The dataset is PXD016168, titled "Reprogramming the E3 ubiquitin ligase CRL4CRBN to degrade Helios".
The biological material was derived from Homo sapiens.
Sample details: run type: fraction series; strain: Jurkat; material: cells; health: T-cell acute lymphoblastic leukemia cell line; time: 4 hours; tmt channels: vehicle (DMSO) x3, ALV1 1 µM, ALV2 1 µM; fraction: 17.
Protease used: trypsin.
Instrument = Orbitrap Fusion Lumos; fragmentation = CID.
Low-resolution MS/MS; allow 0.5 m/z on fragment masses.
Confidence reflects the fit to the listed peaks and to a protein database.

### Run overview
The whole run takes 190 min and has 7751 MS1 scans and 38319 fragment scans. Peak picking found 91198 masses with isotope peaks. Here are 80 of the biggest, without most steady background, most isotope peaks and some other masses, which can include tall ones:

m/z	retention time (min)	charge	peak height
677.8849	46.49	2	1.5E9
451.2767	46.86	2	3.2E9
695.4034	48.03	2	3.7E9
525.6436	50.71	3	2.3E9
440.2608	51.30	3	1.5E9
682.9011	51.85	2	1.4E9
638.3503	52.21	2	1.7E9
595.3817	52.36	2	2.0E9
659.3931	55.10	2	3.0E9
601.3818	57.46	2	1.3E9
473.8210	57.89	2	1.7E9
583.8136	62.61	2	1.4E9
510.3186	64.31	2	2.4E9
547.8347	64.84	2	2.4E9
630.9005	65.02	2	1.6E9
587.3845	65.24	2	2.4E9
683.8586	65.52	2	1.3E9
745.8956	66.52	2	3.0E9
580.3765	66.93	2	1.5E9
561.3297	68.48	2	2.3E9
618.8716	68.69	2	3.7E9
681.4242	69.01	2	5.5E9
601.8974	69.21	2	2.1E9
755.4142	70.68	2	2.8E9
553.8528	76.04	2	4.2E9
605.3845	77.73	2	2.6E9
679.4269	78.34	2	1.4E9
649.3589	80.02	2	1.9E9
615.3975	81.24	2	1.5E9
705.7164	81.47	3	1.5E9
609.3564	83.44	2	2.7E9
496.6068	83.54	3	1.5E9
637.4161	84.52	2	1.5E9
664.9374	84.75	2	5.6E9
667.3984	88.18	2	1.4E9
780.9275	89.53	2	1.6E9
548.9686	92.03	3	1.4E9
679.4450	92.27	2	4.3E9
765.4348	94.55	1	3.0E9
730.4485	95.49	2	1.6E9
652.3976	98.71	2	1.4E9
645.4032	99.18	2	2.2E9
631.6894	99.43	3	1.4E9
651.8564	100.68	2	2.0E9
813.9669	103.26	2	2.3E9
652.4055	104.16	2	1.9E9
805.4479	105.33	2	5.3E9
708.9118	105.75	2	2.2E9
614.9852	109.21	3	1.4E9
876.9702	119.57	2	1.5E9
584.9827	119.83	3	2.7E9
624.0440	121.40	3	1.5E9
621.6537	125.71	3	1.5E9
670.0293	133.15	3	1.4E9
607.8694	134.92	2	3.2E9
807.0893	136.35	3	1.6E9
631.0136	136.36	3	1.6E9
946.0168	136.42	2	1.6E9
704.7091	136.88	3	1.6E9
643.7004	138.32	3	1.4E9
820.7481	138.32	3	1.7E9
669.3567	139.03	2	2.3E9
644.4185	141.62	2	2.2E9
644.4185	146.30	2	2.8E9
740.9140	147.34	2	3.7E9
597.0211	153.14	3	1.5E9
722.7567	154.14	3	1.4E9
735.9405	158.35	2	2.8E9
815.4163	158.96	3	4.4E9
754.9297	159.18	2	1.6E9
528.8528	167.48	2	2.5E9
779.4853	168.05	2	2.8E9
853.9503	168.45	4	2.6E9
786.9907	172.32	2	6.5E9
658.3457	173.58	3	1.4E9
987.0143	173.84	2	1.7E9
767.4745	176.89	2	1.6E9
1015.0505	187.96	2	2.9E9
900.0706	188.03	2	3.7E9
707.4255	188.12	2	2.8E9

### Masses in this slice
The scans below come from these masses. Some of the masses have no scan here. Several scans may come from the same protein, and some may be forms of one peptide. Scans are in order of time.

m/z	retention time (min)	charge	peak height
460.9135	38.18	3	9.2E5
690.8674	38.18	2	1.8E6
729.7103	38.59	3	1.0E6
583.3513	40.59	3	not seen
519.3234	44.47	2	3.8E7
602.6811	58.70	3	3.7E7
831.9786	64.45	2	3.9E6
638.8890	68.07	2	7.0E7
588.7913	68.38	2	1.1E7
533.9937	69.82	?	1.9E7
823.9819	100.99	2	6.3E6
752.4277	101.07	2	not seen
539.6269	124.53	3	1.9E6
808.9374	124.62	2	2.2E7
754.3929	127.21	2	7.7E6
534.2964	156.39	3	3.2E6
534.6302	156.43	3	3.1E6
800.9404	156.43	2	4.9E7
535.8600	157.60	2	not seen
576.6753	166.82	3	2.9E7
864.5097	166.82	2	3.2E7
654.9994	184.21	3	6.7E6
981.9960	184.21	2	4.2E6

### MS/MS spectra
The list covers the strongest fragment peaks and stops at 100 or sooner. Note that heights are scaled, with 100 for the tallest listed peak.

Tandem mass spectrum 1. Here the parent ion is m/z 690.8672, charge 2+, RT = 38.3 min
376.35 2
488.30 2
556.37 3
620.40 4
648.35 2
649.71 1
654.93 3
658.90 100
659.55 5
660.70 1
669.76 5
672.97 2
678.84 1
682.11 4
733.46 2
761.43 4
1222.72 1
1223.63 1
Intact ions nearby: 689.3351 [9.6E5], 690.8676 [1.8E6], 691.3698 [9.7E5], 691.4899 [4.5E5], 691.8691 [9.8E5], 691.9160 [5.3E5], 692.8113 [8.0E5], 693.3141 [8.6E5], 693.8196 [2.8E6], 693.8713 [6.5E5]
First choice: (+229.16)-EEC(+57.02)IPM(+15.99)K(+229.16)
How sure: 90%
Runners-up: none in contention
Fragment matches: y1 at 376.35; b2 at 488.30; b3 at 648.35; prec-H2O(2+) at 682.11; b4 at 761.43

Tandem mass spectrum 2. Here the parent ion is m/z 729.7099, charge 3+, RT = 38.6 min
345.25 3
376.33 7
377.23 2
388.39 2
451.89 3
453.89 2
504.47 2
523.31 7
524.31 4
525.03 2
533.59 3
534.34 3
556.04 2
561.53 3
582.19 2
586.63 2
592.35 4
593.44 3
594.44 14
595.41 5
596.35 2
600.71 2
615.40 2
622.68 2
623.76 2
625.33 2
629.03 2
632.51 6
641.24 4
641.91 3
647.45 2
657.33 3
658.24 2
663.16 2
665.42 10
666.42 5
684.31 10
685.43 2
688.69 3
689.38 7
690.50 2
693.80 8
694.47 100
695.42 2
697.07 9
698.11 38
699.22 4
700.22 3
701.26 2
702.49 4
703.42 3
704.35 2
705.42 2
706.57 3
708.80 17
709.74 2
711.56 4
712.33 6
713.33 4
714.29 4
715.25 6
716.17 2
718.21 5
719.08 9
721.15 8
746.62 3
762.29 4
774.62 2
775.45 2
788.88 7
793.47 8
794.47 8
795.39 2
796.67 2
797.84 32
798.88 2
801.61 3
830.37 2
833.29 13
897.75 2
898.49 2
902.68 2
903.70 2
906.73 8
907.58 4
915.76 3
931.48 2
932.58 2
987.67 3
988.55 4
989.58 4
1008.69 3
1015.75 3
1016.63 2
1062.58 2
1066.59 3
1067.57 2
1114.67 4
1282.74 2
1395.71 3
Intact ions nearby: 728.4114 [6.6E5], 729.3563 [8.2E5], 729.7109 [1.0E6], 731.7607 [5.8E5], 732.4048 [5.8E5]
First choice: (+229.16)-QAYTGNN(+0.98)SSQIQAAM(+15.99)K(+229.16)
How sure: 40%
Runners-up: (+229.16)-QAYTGN(+0.98)NSSQIQAAM(+15.99)K(+229.16) [30%]; (+229.16)-Q(+0.98)AYTGNNSSQIQAAM(+15.99)K(+229.16) [10%]
These differ only in where the modification sits.
Fragment matches (first sequence): y1 at 376.33; y1+i at 377.23; y2 at 523.31; y8(2+) at 561.53; b3 at 592.35; y3 at 594.44; y3+i at 595.41; y4-H2O at 647.45; y4 at 665.42; y4+i at 666.42; b11(2+) at 698.11; y11(2+) at 719.08; y5 at 793.47; b13(2+) at 797.84; b14(2+) at 833.29; b8 at 1066.59; b8+i at 1067.57

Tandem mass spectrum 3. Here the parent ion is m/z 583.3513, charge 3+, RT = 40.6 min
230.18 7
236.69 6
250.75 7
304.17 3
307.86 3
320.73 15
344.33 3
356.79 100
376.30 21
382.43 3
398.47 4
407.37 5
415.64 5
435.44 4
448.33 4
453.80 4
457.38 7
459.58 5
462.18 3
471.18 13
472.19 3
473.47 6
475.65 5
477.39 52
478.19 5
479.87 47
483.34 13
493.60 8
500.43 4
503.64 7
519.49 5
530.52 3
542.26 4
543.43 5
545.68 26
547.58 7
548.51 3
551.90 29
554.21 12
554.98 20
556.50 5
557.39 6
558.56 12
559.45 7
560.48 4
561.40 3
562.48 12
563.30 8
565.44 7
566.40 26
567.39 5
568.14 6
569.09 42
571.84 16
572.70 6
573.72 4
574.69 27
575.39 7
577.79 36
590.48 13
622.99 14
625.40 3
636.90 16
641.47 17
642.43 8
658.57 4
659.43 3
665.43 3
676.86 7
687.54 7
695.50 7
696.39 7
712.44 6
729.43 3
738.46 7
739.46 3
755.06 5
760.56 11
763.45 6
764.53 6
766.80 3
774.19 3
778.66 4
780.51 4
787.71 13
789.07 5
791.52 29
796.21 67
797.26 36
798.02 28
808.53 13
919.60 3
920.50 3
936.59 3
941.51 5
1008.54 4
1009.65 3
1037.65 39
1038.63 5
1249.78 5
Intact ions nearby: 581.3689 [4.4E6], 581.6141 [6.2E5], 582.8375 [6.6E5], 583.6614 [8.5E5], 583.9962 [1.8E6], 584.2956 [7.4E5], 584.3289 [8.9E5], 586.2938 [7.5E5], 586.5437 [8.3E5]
First choice: (+229.16)-GATVTR(+14.02)GVPPPPTVR
How sure: 90%
Runners-up: none in contention
Fragment matches: b8(2+) at 493.60; y10(2+) at 545.68; b4 at 558.56; y5 at 569.09; prec-H2O(3+) at 577.79; b10(2+) at 590.48; b5-H2O at 641.47; b5-H2O+i at 642.43; y7 at 763.45; b14(2+) at 787.71; y9 at 919.60

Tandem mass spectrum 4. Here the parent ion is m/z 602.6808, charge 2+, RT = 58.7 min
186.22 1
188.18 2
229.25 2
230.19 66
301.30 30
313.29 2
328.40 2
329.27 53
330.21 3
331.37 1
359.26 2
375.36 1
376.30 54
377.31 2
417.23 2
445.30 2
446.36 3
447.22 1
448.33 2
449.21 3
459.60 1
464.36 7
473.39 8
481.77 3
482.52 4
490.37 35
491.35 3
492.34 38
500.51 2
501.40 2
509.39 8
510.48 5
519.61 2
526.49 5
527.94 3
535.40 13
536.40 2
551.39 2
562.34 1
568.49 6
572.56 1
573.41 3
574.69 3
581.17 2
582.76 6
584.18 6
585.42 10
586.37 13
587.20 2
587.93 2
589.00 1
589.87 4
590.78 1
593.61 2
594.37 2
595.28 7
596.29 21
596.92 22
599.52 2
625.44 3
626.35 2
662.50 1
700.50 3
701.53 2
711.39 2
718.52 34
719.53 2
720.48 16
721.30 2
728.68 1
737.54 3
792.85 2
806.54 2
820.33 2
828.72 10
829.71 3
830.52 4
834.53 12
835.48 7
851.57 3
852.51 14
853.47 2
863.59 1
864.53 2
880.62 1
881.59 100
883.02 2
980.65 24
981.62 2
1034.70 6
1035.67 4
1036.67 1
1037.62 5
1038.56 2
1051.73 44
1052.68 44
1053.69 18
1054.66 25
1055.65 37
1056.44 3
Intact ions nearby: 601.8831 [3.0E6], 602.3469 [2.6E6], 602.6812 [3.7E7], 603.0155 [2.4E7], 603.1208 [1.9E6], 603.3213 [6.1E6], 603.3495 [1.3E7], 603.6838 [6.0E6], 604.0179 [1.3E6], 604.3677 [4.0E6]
First choice: no peptide assigned

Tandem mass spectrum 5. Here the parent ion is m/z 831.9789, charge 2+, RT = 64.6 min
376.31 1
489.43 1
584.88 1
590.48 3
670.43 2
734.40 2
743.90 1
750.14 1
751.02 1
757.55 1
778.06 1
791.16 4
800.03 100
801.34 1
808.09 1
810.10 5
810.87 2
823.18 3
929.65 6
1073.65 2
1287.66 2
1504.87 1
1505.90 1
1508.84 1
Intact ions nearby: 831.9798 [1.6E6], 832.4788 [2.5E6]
First choice: (+229.16)-TQM(+15.99)QPLETLK(+229.16)
How sure: 90%
Runners-up: none in contention
Fragment matches: y1 at 376.31; y2 at 489.43; y3 at 590.48; b4 at 734.40; prec-H2O(2+) at 823.18; y6 at 929.65; b7 at 1073.65

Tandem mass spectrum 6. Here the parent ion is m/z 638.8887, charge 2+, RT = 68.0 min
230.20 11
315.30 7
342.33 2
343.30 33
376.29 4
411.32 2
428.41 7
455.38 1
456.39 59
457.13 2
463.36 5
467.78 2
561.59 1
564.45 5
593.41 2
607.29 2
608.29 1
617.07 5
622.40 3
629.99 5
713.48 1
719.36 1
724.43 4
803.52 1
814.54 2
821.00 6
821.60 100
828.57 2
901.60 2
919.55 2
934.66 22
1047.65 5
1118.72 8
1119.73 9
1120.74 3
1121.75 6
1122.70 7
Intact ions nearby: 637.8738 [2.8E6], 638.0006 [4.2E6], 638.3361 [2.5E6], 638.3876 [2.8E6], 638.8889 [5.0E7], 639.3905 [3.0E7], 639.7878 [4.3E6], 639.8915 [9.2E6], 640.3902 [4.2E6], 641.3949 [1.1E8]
First choice: (+229.16)-LLPC(+57.02)TSK(+229.16)
How sure: 99%
Runners-up: none in contention
Fragment matches: a1 at 315.30; b1 at 343.30; y1 at 376.29; a2 at 428.41; b2 at 456.39; y2 at 463.36; y6(2+) at 467.78; y3 at 564.45; prec-H2O(2+) at 629.99; b4 at 713.48; y4 at 724.43; b5 at 814.54; y5 at 821.60; b6 at 901.60; y6 at 934.66

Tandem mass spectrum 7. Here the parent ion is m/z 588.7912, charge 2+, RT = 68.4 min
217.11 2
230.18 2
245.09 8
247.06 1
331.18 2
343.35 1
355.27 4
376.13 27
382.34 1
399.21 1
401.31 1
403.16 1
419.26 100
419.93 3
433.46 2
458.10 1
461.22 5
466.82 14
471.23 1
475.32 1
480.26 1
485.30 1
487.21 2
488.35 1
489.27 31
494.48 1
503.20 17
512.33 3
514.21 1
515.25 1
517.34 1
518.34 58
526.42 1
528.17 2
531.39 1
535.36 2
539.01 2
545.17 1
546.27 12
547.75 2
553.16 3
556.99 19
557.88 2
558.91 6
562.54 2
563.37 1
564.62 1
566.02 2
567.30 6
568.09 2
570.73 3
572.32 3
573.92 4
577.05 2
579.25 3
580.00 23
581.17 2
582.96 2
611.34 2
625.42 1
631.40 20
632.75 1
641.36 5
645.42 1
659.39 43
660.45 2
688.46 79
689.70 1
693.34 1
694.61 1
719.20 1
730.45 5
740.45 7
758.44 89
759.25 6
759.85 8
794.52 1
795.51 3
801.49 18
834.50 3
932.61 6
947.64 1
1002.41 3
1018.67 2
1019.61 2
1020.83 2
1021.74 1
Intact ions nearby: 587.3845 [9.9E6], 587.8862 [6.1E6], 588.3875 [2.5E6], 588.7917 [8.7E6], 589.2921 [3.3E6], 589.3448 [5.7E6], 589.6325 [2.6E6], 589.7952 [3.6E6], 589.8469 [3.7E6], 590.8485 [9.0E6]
First choice: DEMLGLVPM(+15.99)R
How sure: 99%
Runners-up: none in contention
Fragment matches: b2 at 245.09; b3 at 376.13; y3 at 419.26; a4 at 461.22; y8(2+) at 466.82; b4 at 489.27; y4 at 518.34; b5 at 546.27; prec-H2O(2+) at 580.00; y5 at 631.40; b6-H2O at 641.36; b6 at 659.39; b6+i at 660.45; y6 at 688.46; a7 at 730.45; b7-H2O at 740.45; b7 at 758.44; b7+i at 759.25; y7 at 801.49; y8 at 932.61; b9 at 1002.41

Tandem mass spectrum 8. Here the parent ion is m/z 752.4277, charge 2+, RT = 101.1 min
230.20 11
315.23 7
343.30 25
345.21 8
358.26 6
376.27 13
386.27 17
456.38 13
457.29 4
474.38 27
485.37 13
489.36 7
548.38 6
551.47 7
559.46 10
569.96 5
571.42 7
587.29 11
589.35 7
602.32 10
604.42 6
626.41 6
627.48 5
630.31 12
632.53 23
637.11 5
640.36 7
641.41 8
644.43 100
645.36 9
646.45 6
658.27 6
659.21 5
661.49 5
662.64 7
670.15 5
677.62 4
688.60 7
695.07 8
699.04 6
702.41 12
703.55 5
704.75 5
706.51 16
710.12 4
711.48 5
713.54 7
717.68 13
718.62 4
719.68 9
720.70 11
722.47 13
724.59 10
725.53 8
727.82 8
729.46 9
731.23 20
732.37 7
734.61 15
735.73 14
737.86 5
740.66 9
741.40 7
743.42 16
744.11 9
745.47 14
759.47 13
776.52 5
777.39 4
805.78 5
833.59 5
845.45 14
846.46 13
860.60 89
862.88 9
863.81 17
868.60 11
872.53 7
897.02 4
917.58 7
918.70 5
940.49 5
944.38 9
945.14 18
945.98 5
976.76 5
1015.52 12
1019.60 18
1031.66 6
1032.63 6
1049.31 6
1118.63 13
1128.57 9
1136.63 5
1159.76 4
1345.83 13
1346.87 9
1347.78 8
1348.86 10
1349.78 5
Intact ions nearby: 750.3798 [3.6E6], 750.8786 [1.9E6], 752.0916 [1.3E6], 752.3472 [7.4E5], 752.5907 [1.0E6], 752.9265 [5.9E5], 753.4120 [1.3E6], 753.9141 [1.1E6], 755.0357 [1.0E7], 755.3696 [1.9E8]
First choice: (+229.16)-GVVFIN(+0.98)GQNLGR
How sure: 99%
Runners-up: none in contention
Fragment matches: y3 at 345.21; a2 at 358.26; b2 at 386.27; b3 at 485.37; y5 at 587.29; a4 at 604.42; y6-H2O at 626.41; b4 at 632.53; y6 at 644.43; y6+i at 645.36; y7-H2O at 741.40; prec-H2O(2+) at 743.42; b5 at 745.47; y7 at 759.47; b6 at 860.60; y8 at 872.53; b7 at 917.58; b7+i at 918.70; y9 at 1019.60; y10 at 1118.63; b9 at 1159.76

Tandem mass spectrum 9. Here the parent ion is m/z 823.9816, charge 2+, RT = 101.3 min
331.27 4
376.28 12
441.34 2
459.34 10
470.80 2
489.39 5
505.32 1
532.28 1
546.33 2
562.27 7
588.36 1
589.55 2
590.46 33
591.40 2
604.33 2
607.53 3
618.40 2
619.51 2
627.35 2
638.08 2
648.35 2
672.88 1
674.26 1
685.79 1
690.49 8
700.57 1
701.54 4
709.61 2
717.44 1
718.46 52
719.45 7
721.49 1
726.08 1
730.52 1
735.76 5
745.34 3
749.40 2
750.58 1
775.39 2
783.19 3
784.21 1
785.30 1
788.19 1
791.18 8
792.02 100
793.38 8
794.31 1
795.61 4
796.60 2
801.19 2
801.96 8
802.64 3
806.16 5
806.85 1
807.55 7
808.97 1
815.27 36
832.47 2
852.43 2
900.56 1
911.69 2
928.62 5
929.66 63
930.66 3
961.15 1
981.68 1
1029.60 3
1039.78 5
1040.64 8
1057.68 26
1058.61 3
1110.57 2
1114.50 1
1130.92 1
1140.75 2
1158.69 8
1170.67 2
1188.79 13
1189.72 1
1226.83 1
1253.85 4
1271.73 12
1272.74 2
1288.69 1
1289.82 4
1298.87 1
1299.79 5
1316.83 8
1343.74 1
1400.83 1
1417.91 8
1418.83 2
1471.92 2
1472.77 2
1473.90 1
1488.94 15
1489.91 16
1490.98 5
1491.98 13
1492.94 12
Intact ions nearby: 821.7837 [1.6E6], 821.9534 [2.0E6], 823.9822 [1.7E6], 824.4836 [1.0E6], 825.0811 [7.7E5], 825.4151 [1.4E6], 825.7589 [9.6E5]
Compared with scan 5, this peptide measures about 15.99 Da lighter. Recurring here: that scan's y1, y2, y3 and y6. Shifted by that mass: scan 5's b4 to 718.46.
First choice: (+229.16)-TQMQPLETLK(+229.16)
How sure: 99%
Runners-up: none in contention
Fragment matches: b1 at 331.27; y1 at 376.28; b2-H2O at 441.34; b2 at 459.34; y2 at 489.39; y3 at 590.46; y3+i at 591.40; a4 at 690.49; b4 at 718.46; prec-H2O(2+) at 815.27; y5 at 832.47; b6 at 928.62; y6 at 929.66; y6+i at 930.66; a7 at 1029.60; y7-H2O at 1039.78; y7 at 1057.68; y7+i at 1058.61; b8-H2O at 1140.75; b8 at 1158.69; y8-H2O at 1170.67; y8 at 1188.79; y8+i at 1189.72; b9-H2O at 1253.85; b9 at 1271.73; b9+i at 1272.74; y9-NH3 at 1299.79; y9 at 1316.83

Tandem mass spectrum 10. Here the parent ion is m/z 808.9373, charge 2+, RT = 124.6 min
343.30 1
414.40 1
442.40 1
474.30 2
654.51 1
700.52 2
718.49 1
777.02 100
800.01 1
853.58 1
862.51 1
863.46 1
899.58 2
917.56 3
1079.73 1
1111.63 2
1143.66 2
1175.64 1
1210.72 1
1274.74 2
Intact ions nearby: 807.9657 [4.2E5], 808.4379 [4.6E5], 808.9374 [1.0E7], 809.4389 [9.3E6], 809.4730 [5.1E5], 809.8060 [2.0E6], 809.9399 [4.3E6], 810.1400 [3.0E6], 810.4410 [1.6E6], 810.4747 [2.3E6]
First choice: (+229.16)-LVM(+15.99)EAQPEWLR
How sure: 90%
Runners-up: none in contention
Fragment matches: b1 at 343.30; a2 at 414.40; b2 at 442.40; b4 at 718.49; b6 at 917.56; b8 at 1143.66

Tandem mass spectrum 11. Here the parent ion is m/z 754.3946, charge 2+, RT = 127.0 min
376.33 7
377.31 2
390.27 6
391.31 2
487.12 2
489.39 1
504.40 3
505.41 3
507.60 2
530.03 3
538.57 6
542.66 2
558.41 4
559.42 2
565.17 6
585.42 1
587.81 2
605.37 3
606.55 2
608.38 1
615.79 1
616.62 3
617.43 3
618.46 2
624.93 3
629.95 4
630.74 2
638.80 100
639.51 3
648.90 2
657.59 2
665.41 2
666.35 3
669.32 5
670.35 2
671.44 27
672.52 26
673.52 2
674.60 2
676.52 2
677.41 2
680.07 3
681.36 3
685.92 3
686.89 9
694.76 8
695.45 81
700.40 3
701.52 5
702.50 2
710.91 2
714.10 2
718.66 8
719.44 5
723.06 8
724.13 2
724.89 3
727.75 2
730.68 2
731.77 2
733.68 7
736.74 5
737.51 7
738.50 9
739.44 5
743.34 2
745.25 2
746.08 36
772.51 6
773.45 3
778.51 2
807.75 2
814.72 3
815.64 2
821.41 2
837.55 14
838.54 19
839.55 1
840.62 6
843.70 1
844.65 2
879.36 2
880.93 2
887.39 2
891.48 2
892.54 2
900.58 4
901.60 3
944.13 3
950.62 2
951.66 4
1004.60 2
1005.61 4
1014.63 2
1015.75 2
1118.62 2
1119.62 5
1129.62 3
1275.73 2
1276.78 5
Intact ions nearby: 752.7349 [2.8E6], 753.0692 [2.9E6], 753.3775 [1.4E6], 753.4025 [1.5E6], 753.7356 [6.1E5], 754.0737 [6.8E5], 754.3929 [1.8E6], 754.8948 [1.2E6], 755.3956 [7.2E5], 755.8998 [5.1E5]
First choice: (+229.16)-C(+57.02)PAITQNNFLT
How sure: 99%
Runners-up: none in contention
Fragment matches: b1 at 390.27; b1+i at 391.31; b3 at 558.41; b4 at 671.44; b5 at 772.51; b5+i at 773.45; y7 at 837.55; b6 at 900.58; y9-NH3 at 1004.60

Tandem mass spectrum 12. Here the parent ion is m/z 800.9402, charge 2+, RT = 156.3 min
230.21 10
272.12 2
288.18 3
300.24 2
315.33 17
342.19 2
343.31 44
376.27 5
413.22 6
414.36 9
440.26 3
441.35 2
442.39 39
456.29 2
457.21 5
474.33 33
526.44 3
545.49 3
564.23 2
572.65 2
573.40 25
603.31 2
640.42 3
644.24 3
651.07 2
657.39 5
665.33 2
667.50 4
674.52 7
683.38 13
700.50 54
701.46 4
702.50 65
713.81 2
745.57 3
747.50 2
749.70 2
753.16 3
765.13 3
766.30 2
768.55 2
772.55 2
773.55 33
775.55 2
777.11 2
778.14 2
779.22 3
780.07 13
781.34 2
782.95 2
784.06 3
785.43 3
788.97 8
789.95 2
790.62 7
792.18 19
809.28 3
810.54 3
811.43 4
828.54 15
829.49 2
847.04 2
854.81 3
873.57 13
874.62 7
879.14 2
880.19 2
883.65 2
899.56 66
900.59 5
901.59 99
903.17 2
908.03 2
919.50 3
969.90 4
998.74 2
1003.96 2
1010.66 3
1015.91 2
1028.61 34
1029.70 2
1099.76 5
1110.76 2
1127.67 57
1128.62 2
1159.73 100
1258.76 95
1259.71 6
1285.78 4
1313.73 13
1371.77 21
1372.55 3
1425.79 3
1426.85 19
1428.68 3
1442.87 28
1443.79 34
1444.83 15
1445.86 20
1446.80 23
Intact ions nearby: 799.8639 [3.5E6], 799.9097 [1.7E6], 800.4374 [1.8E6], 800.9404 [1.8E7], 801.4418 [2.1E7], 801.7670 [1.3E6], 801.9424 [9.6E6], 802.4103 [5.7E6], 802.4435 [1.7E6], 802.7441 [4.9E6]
Relative to scan 10, this peptide measures about 15.99 Da lighter. Shared peaks include that scan's b1 and b2. Shifted by that mass: scan 10's b4 to 702.50, b6 to 901.59, b8 to 1127.67.
First choice: (+229.16)-LVMEAQPEWLR
How sure: 99%
Runners-up: none in contention
Fragment matches: y2 at 288.18; a1 at 315.33; b1 at 343.31; a2 at 414.36; b2 at 442.39; y3 at 474.33; a3 at 545.49; b3 at 573.40; a4 at 674.52; y5-NH3 at 683.38; y5 at 700.50; y5+i at 701.46; b4 at 702.50; a5 at 745.57; b5 at 773.55; prec-H2O(2+) at 792.18; y6-H2O at 810.54; y6-NH3 at 811.43; y6 at 828.54; y6+i at 829.49; a6 at 873.57; b6-H2O at 883.65; y7 at 899.56; y7+i at 900.59; b6 at 901.59; y8-H2O at 1010.66; y8 at 1028.61; y8+i at 1029.70; b8 at 1127.67; b8+i at 1128.62; y9 at 1159.73; y10 at 1258.76; y10+i at 1259.71; a9 at 1285.78; b9 at 1313.73; b10 at 1426.85

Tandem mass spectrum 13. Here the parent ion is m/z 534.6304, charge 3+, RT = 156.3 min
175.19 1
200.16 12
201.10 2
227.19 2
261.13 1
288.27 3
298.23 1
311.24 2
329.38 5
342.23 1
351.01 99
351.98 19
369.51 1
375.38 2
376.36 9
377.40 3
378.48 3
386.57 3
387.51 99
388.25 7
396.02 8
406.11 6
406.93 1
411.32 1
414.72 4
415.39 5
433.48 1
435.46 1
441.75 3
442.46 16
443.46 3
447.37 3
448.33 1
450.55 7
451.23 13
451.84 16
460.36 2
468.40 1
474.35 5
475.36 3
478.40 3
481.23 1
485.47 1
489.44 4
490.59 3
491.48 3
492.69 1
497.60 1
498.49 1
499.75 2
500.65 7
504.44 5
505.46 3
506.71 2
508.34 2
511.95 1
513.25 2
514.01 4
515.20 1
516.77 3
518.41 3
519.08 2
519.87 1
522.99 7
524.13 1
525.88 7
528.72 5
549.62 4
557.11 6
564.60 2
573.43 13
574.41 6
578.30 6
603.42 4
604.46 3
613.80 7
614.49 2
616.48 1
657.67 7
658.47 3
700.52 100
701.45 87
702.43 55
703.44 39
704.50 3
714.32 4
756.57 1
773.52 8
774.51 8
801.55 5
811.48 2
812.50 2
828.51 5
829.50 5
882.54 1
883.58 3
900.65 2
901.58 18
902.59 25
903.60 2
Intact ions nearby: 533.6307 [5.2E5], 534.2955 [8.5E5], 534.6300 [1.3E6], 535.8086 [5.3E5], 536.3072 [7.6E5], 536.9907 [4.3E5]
First choice: (+229.16)-LVMEAQPEWLR at M+1
How sure: 99%
Runners-up: none in contention
Fragment matches: y2 at 288.27; y5(2+) at 351.01; b5(2+) at 387.51; b2 or b6-H2O(2+) at 442.46; b6(2+) at 451.23; y3 at 474.35; b3 at 573.43; b3+i at 574.41; y4 at 603.42; y5 at 700.52; b5 at 773.52; y6 at 828.51; b6-H2O at 883.58; b6 at 901.58

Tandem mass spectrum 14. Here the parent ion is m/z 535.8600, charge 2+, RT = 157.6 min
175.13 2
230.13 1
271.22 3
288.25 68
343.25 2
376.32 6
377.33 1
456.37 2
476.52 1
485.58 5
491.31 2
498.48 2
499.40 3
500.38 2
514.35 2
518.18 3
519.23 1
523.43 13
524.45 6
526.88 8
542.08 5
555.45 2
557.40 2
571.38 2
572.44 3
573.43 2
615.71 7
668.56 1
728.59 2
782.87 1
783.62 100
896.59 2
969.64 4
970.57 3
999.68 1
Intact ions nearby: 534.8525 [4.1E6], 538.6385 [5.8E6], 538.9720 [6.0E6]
First choice: (+229.16)-ILVLDLR
How sure: 55%
Runners-up: (+229.16)-IIVLDLR [40%]
Leucine and isoleucine cannot be told apart here.
Fragment matches (first sequence): y1 at 175.13; y2-NH3 at 271.22; y2 at 288.25; b1 at 343.25; b2 at 456.37; y4-H2O at 498.48; y4-NH3 at 499.40; prec-H2O(2+) at 526.88; b3 at 555.45; b4 at 668.56; b5 at 783.62

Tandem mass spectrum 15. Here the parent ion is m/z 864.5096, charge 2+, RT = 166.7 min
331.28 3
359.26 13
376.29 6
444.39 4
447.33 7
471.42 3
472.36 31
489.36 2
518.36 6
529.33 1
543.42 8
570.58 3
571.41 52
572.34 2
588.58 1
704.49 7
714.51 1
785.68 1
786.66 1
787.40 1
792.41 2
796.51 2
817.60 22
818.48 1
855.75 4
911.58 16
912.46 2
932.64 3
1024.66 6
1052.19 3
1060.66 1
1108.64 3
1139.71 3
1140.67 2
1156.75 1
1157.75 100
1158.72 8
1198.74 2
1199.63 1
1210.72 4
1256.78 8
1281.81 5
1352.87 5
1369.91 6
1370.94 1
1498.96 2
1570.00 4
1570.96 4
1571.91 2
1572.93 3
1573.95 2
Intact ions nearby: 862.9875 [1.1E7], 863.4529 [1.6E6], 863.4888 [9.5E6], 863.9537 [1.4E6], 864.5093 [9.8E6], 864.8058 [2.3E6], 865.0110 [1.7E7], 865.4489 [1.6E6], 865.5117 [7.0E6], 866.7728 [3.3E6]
First choice: (+229.16)-ELVPQDLWAAK(+229.16)
How sure: 99%
Runners-up: none in contention
Fragment matches: a1 at 331.28; b1 at 359.26; y1 at 376.29; a2 at 444.39; y2 at 447.33; b2 at 472.36; y3 at 518.36; a3 at 543.42; b3 at 571.41; b3+i at 572.34; y4 at 704.49; b5 at 796.51; y5 at 817.60; y5+i at 818.48; prec-H2O(2+) at 855.75; b6 at 911.58; b6+i at 912.46; y6 at 932.64; b7 at 1024.66; y8-H2O at 1139.71; y8 at 1157.75; y8+i at 1158.72; b8 at 1210.72; y9 at 1256.78; b9 at 1281.81; y10 at 1369.91; y10+i at 1370.94

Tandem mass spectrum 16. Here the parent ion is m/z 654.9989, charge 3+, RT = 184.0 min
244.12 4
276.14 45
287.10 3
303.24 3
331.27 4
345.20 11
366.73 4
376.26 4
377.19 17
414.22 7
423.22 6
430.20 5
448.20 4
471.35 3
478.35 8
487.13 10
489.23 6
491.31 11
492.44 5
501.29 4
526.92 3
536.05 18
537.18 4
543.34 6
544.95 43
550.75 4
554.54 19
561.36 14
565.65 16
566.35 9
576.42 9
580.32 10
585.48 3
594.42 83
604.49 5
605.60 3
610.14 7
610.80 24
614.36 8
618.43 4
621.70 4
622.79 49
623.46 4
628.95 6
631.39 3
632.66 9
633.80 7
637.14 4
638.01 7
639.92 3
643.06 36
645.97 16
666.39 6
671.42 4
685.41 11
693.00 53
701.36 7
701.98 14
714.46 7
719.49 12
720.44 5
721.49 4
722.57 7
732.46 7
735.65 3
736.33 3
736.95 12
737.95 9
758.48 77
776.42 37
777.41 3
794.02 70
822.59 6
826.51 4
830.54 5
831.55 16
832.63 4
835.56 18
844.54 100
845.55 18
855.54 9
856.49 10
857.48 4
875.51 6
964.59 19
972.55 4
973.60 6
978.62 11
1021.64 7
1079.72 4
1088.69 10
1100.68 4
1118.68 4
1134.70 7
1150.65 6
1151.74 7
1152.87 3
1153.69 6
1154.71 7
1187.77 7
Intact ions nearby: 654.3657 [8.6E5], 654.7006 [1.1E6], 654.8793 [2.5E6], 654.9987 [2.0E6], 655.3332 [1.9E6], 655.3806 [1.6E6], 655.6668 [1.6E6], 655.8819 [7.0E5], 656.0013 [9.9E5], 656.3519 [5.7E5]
First choice: (+229.16)-IQC(+57.02)TLQDVGSALATPC(+57.02)
How sure: 99%
Runners-up: none in contention
Fragment matches: y2 at 276.14; y3 at 377.19; y4-H2O at 430.20; y4 at 448.20; b2 at 471.35; y5-H2O at 543.34; b7(2+) at 544.95; y5 at 561.36; b8(2+) at 594.42; b9(2+) at 622.79; b3 at 631.39; b10(2+) at 666.39; b11-H2O(2+) at 693.00; y7-H2O at 701.36; b11(2+) at 701.98; b4-H2O at 714.46; y7 at 719.49; y7+i at 720.44; b4 at 732.46; b12(2+) at 758.48; y8 at 776.42; y8+i at 777.41; b13(2+) at 794.02; b14-H2O(2+) at 835.56; b14(2+) at 844.54; y9 at 875.51; b6 at 973.60; b7 at 1088.69; y11 at 1118.68; b8 at 1187.77

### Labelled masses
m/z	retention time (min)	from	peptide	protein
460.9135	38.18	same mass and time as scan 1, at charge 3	(+229.16)-EEC(+57.02)IPM(+15.99)K(+229.16)	NSD2
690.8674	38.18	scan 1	(+229.16)-EEC(+57.02)IPM(+15.99)K(+229.16)	NSD2
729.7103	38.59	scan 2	(+229.16)-QAYTGNN(+0.98)SSQIQAAM(+15.99)K(+229.16) (site uncertain)	TOMM70
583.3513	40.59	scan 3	(+229.16)-GATVTR(+14.02)GVPPPPTVR	KHDRBS1
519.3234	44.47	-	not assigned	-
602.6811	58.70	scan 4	not assigned	-
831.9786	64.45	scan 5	(+229.16)-TQM(+15.99)QPLETLK(+229.16)	ARID4A
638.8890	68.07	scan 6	(+229.16)-LLPC(+57.02)TSK(+229.16)	INTS10
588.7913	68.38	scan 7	DEMLGLVPM(+15.99)R	RAD50
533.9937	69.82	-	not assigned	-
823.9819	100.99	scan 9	(+229.16)-TQMQPLETLK(+229.16)	ARID4A
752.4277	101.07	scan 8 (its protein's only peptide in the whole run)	(+229.16)-GVVFIN(+0.98)GQNLGR	GLB1L2 (rests on one peptide)
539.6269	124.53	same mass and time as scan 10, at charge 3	(+229.16)-LVM(+15.99)EAQPEWLR	BICD2
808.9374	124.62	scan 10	(+229.16)-LVM(+15.99)EAQPEWLR	BICD2
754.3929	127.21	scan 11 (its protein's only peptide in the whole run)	(+229.16)-C(+57.02)PAITQNNFLT	NEMP1 (rests on one peptide)
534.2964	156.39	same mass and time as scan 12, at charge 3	(+229.16)-LVMEAQPEWLR	BICD2
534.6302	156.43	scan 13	(+229.16)-LVMEAQPEWLR at M+1	BICD2
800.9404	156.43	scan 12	(+229.16)-LVMEAQPEWLR	BICD2
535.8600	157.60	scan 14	(+229.16)-ILVLDLR (I or L uncertain)	LRRC40 (or a close relative)
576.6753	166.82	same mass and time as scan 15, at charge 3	(+229.16)-ELVPQDLWAAK(+229.16)	INTS10
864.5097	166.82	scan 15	(+229.16)-ELVPQDLWAAK(+229.16)	INTS10
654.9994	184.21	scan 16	(+229.16)-IQC(+57.02)TLQDVGSALATPC(+57.02)	MMAB
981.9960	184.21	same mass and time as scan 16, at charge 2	(+229.16)-IQC(+57.02)TLQDVGSALATPC(+57.02)	MMAB

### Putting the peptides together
- Scans 6 and 15: 2 peptides of Integrator complex subunit 10 (INTS10, Q9NVR2). These scans cover residues 16-26 and 552-558 of its 710 residues.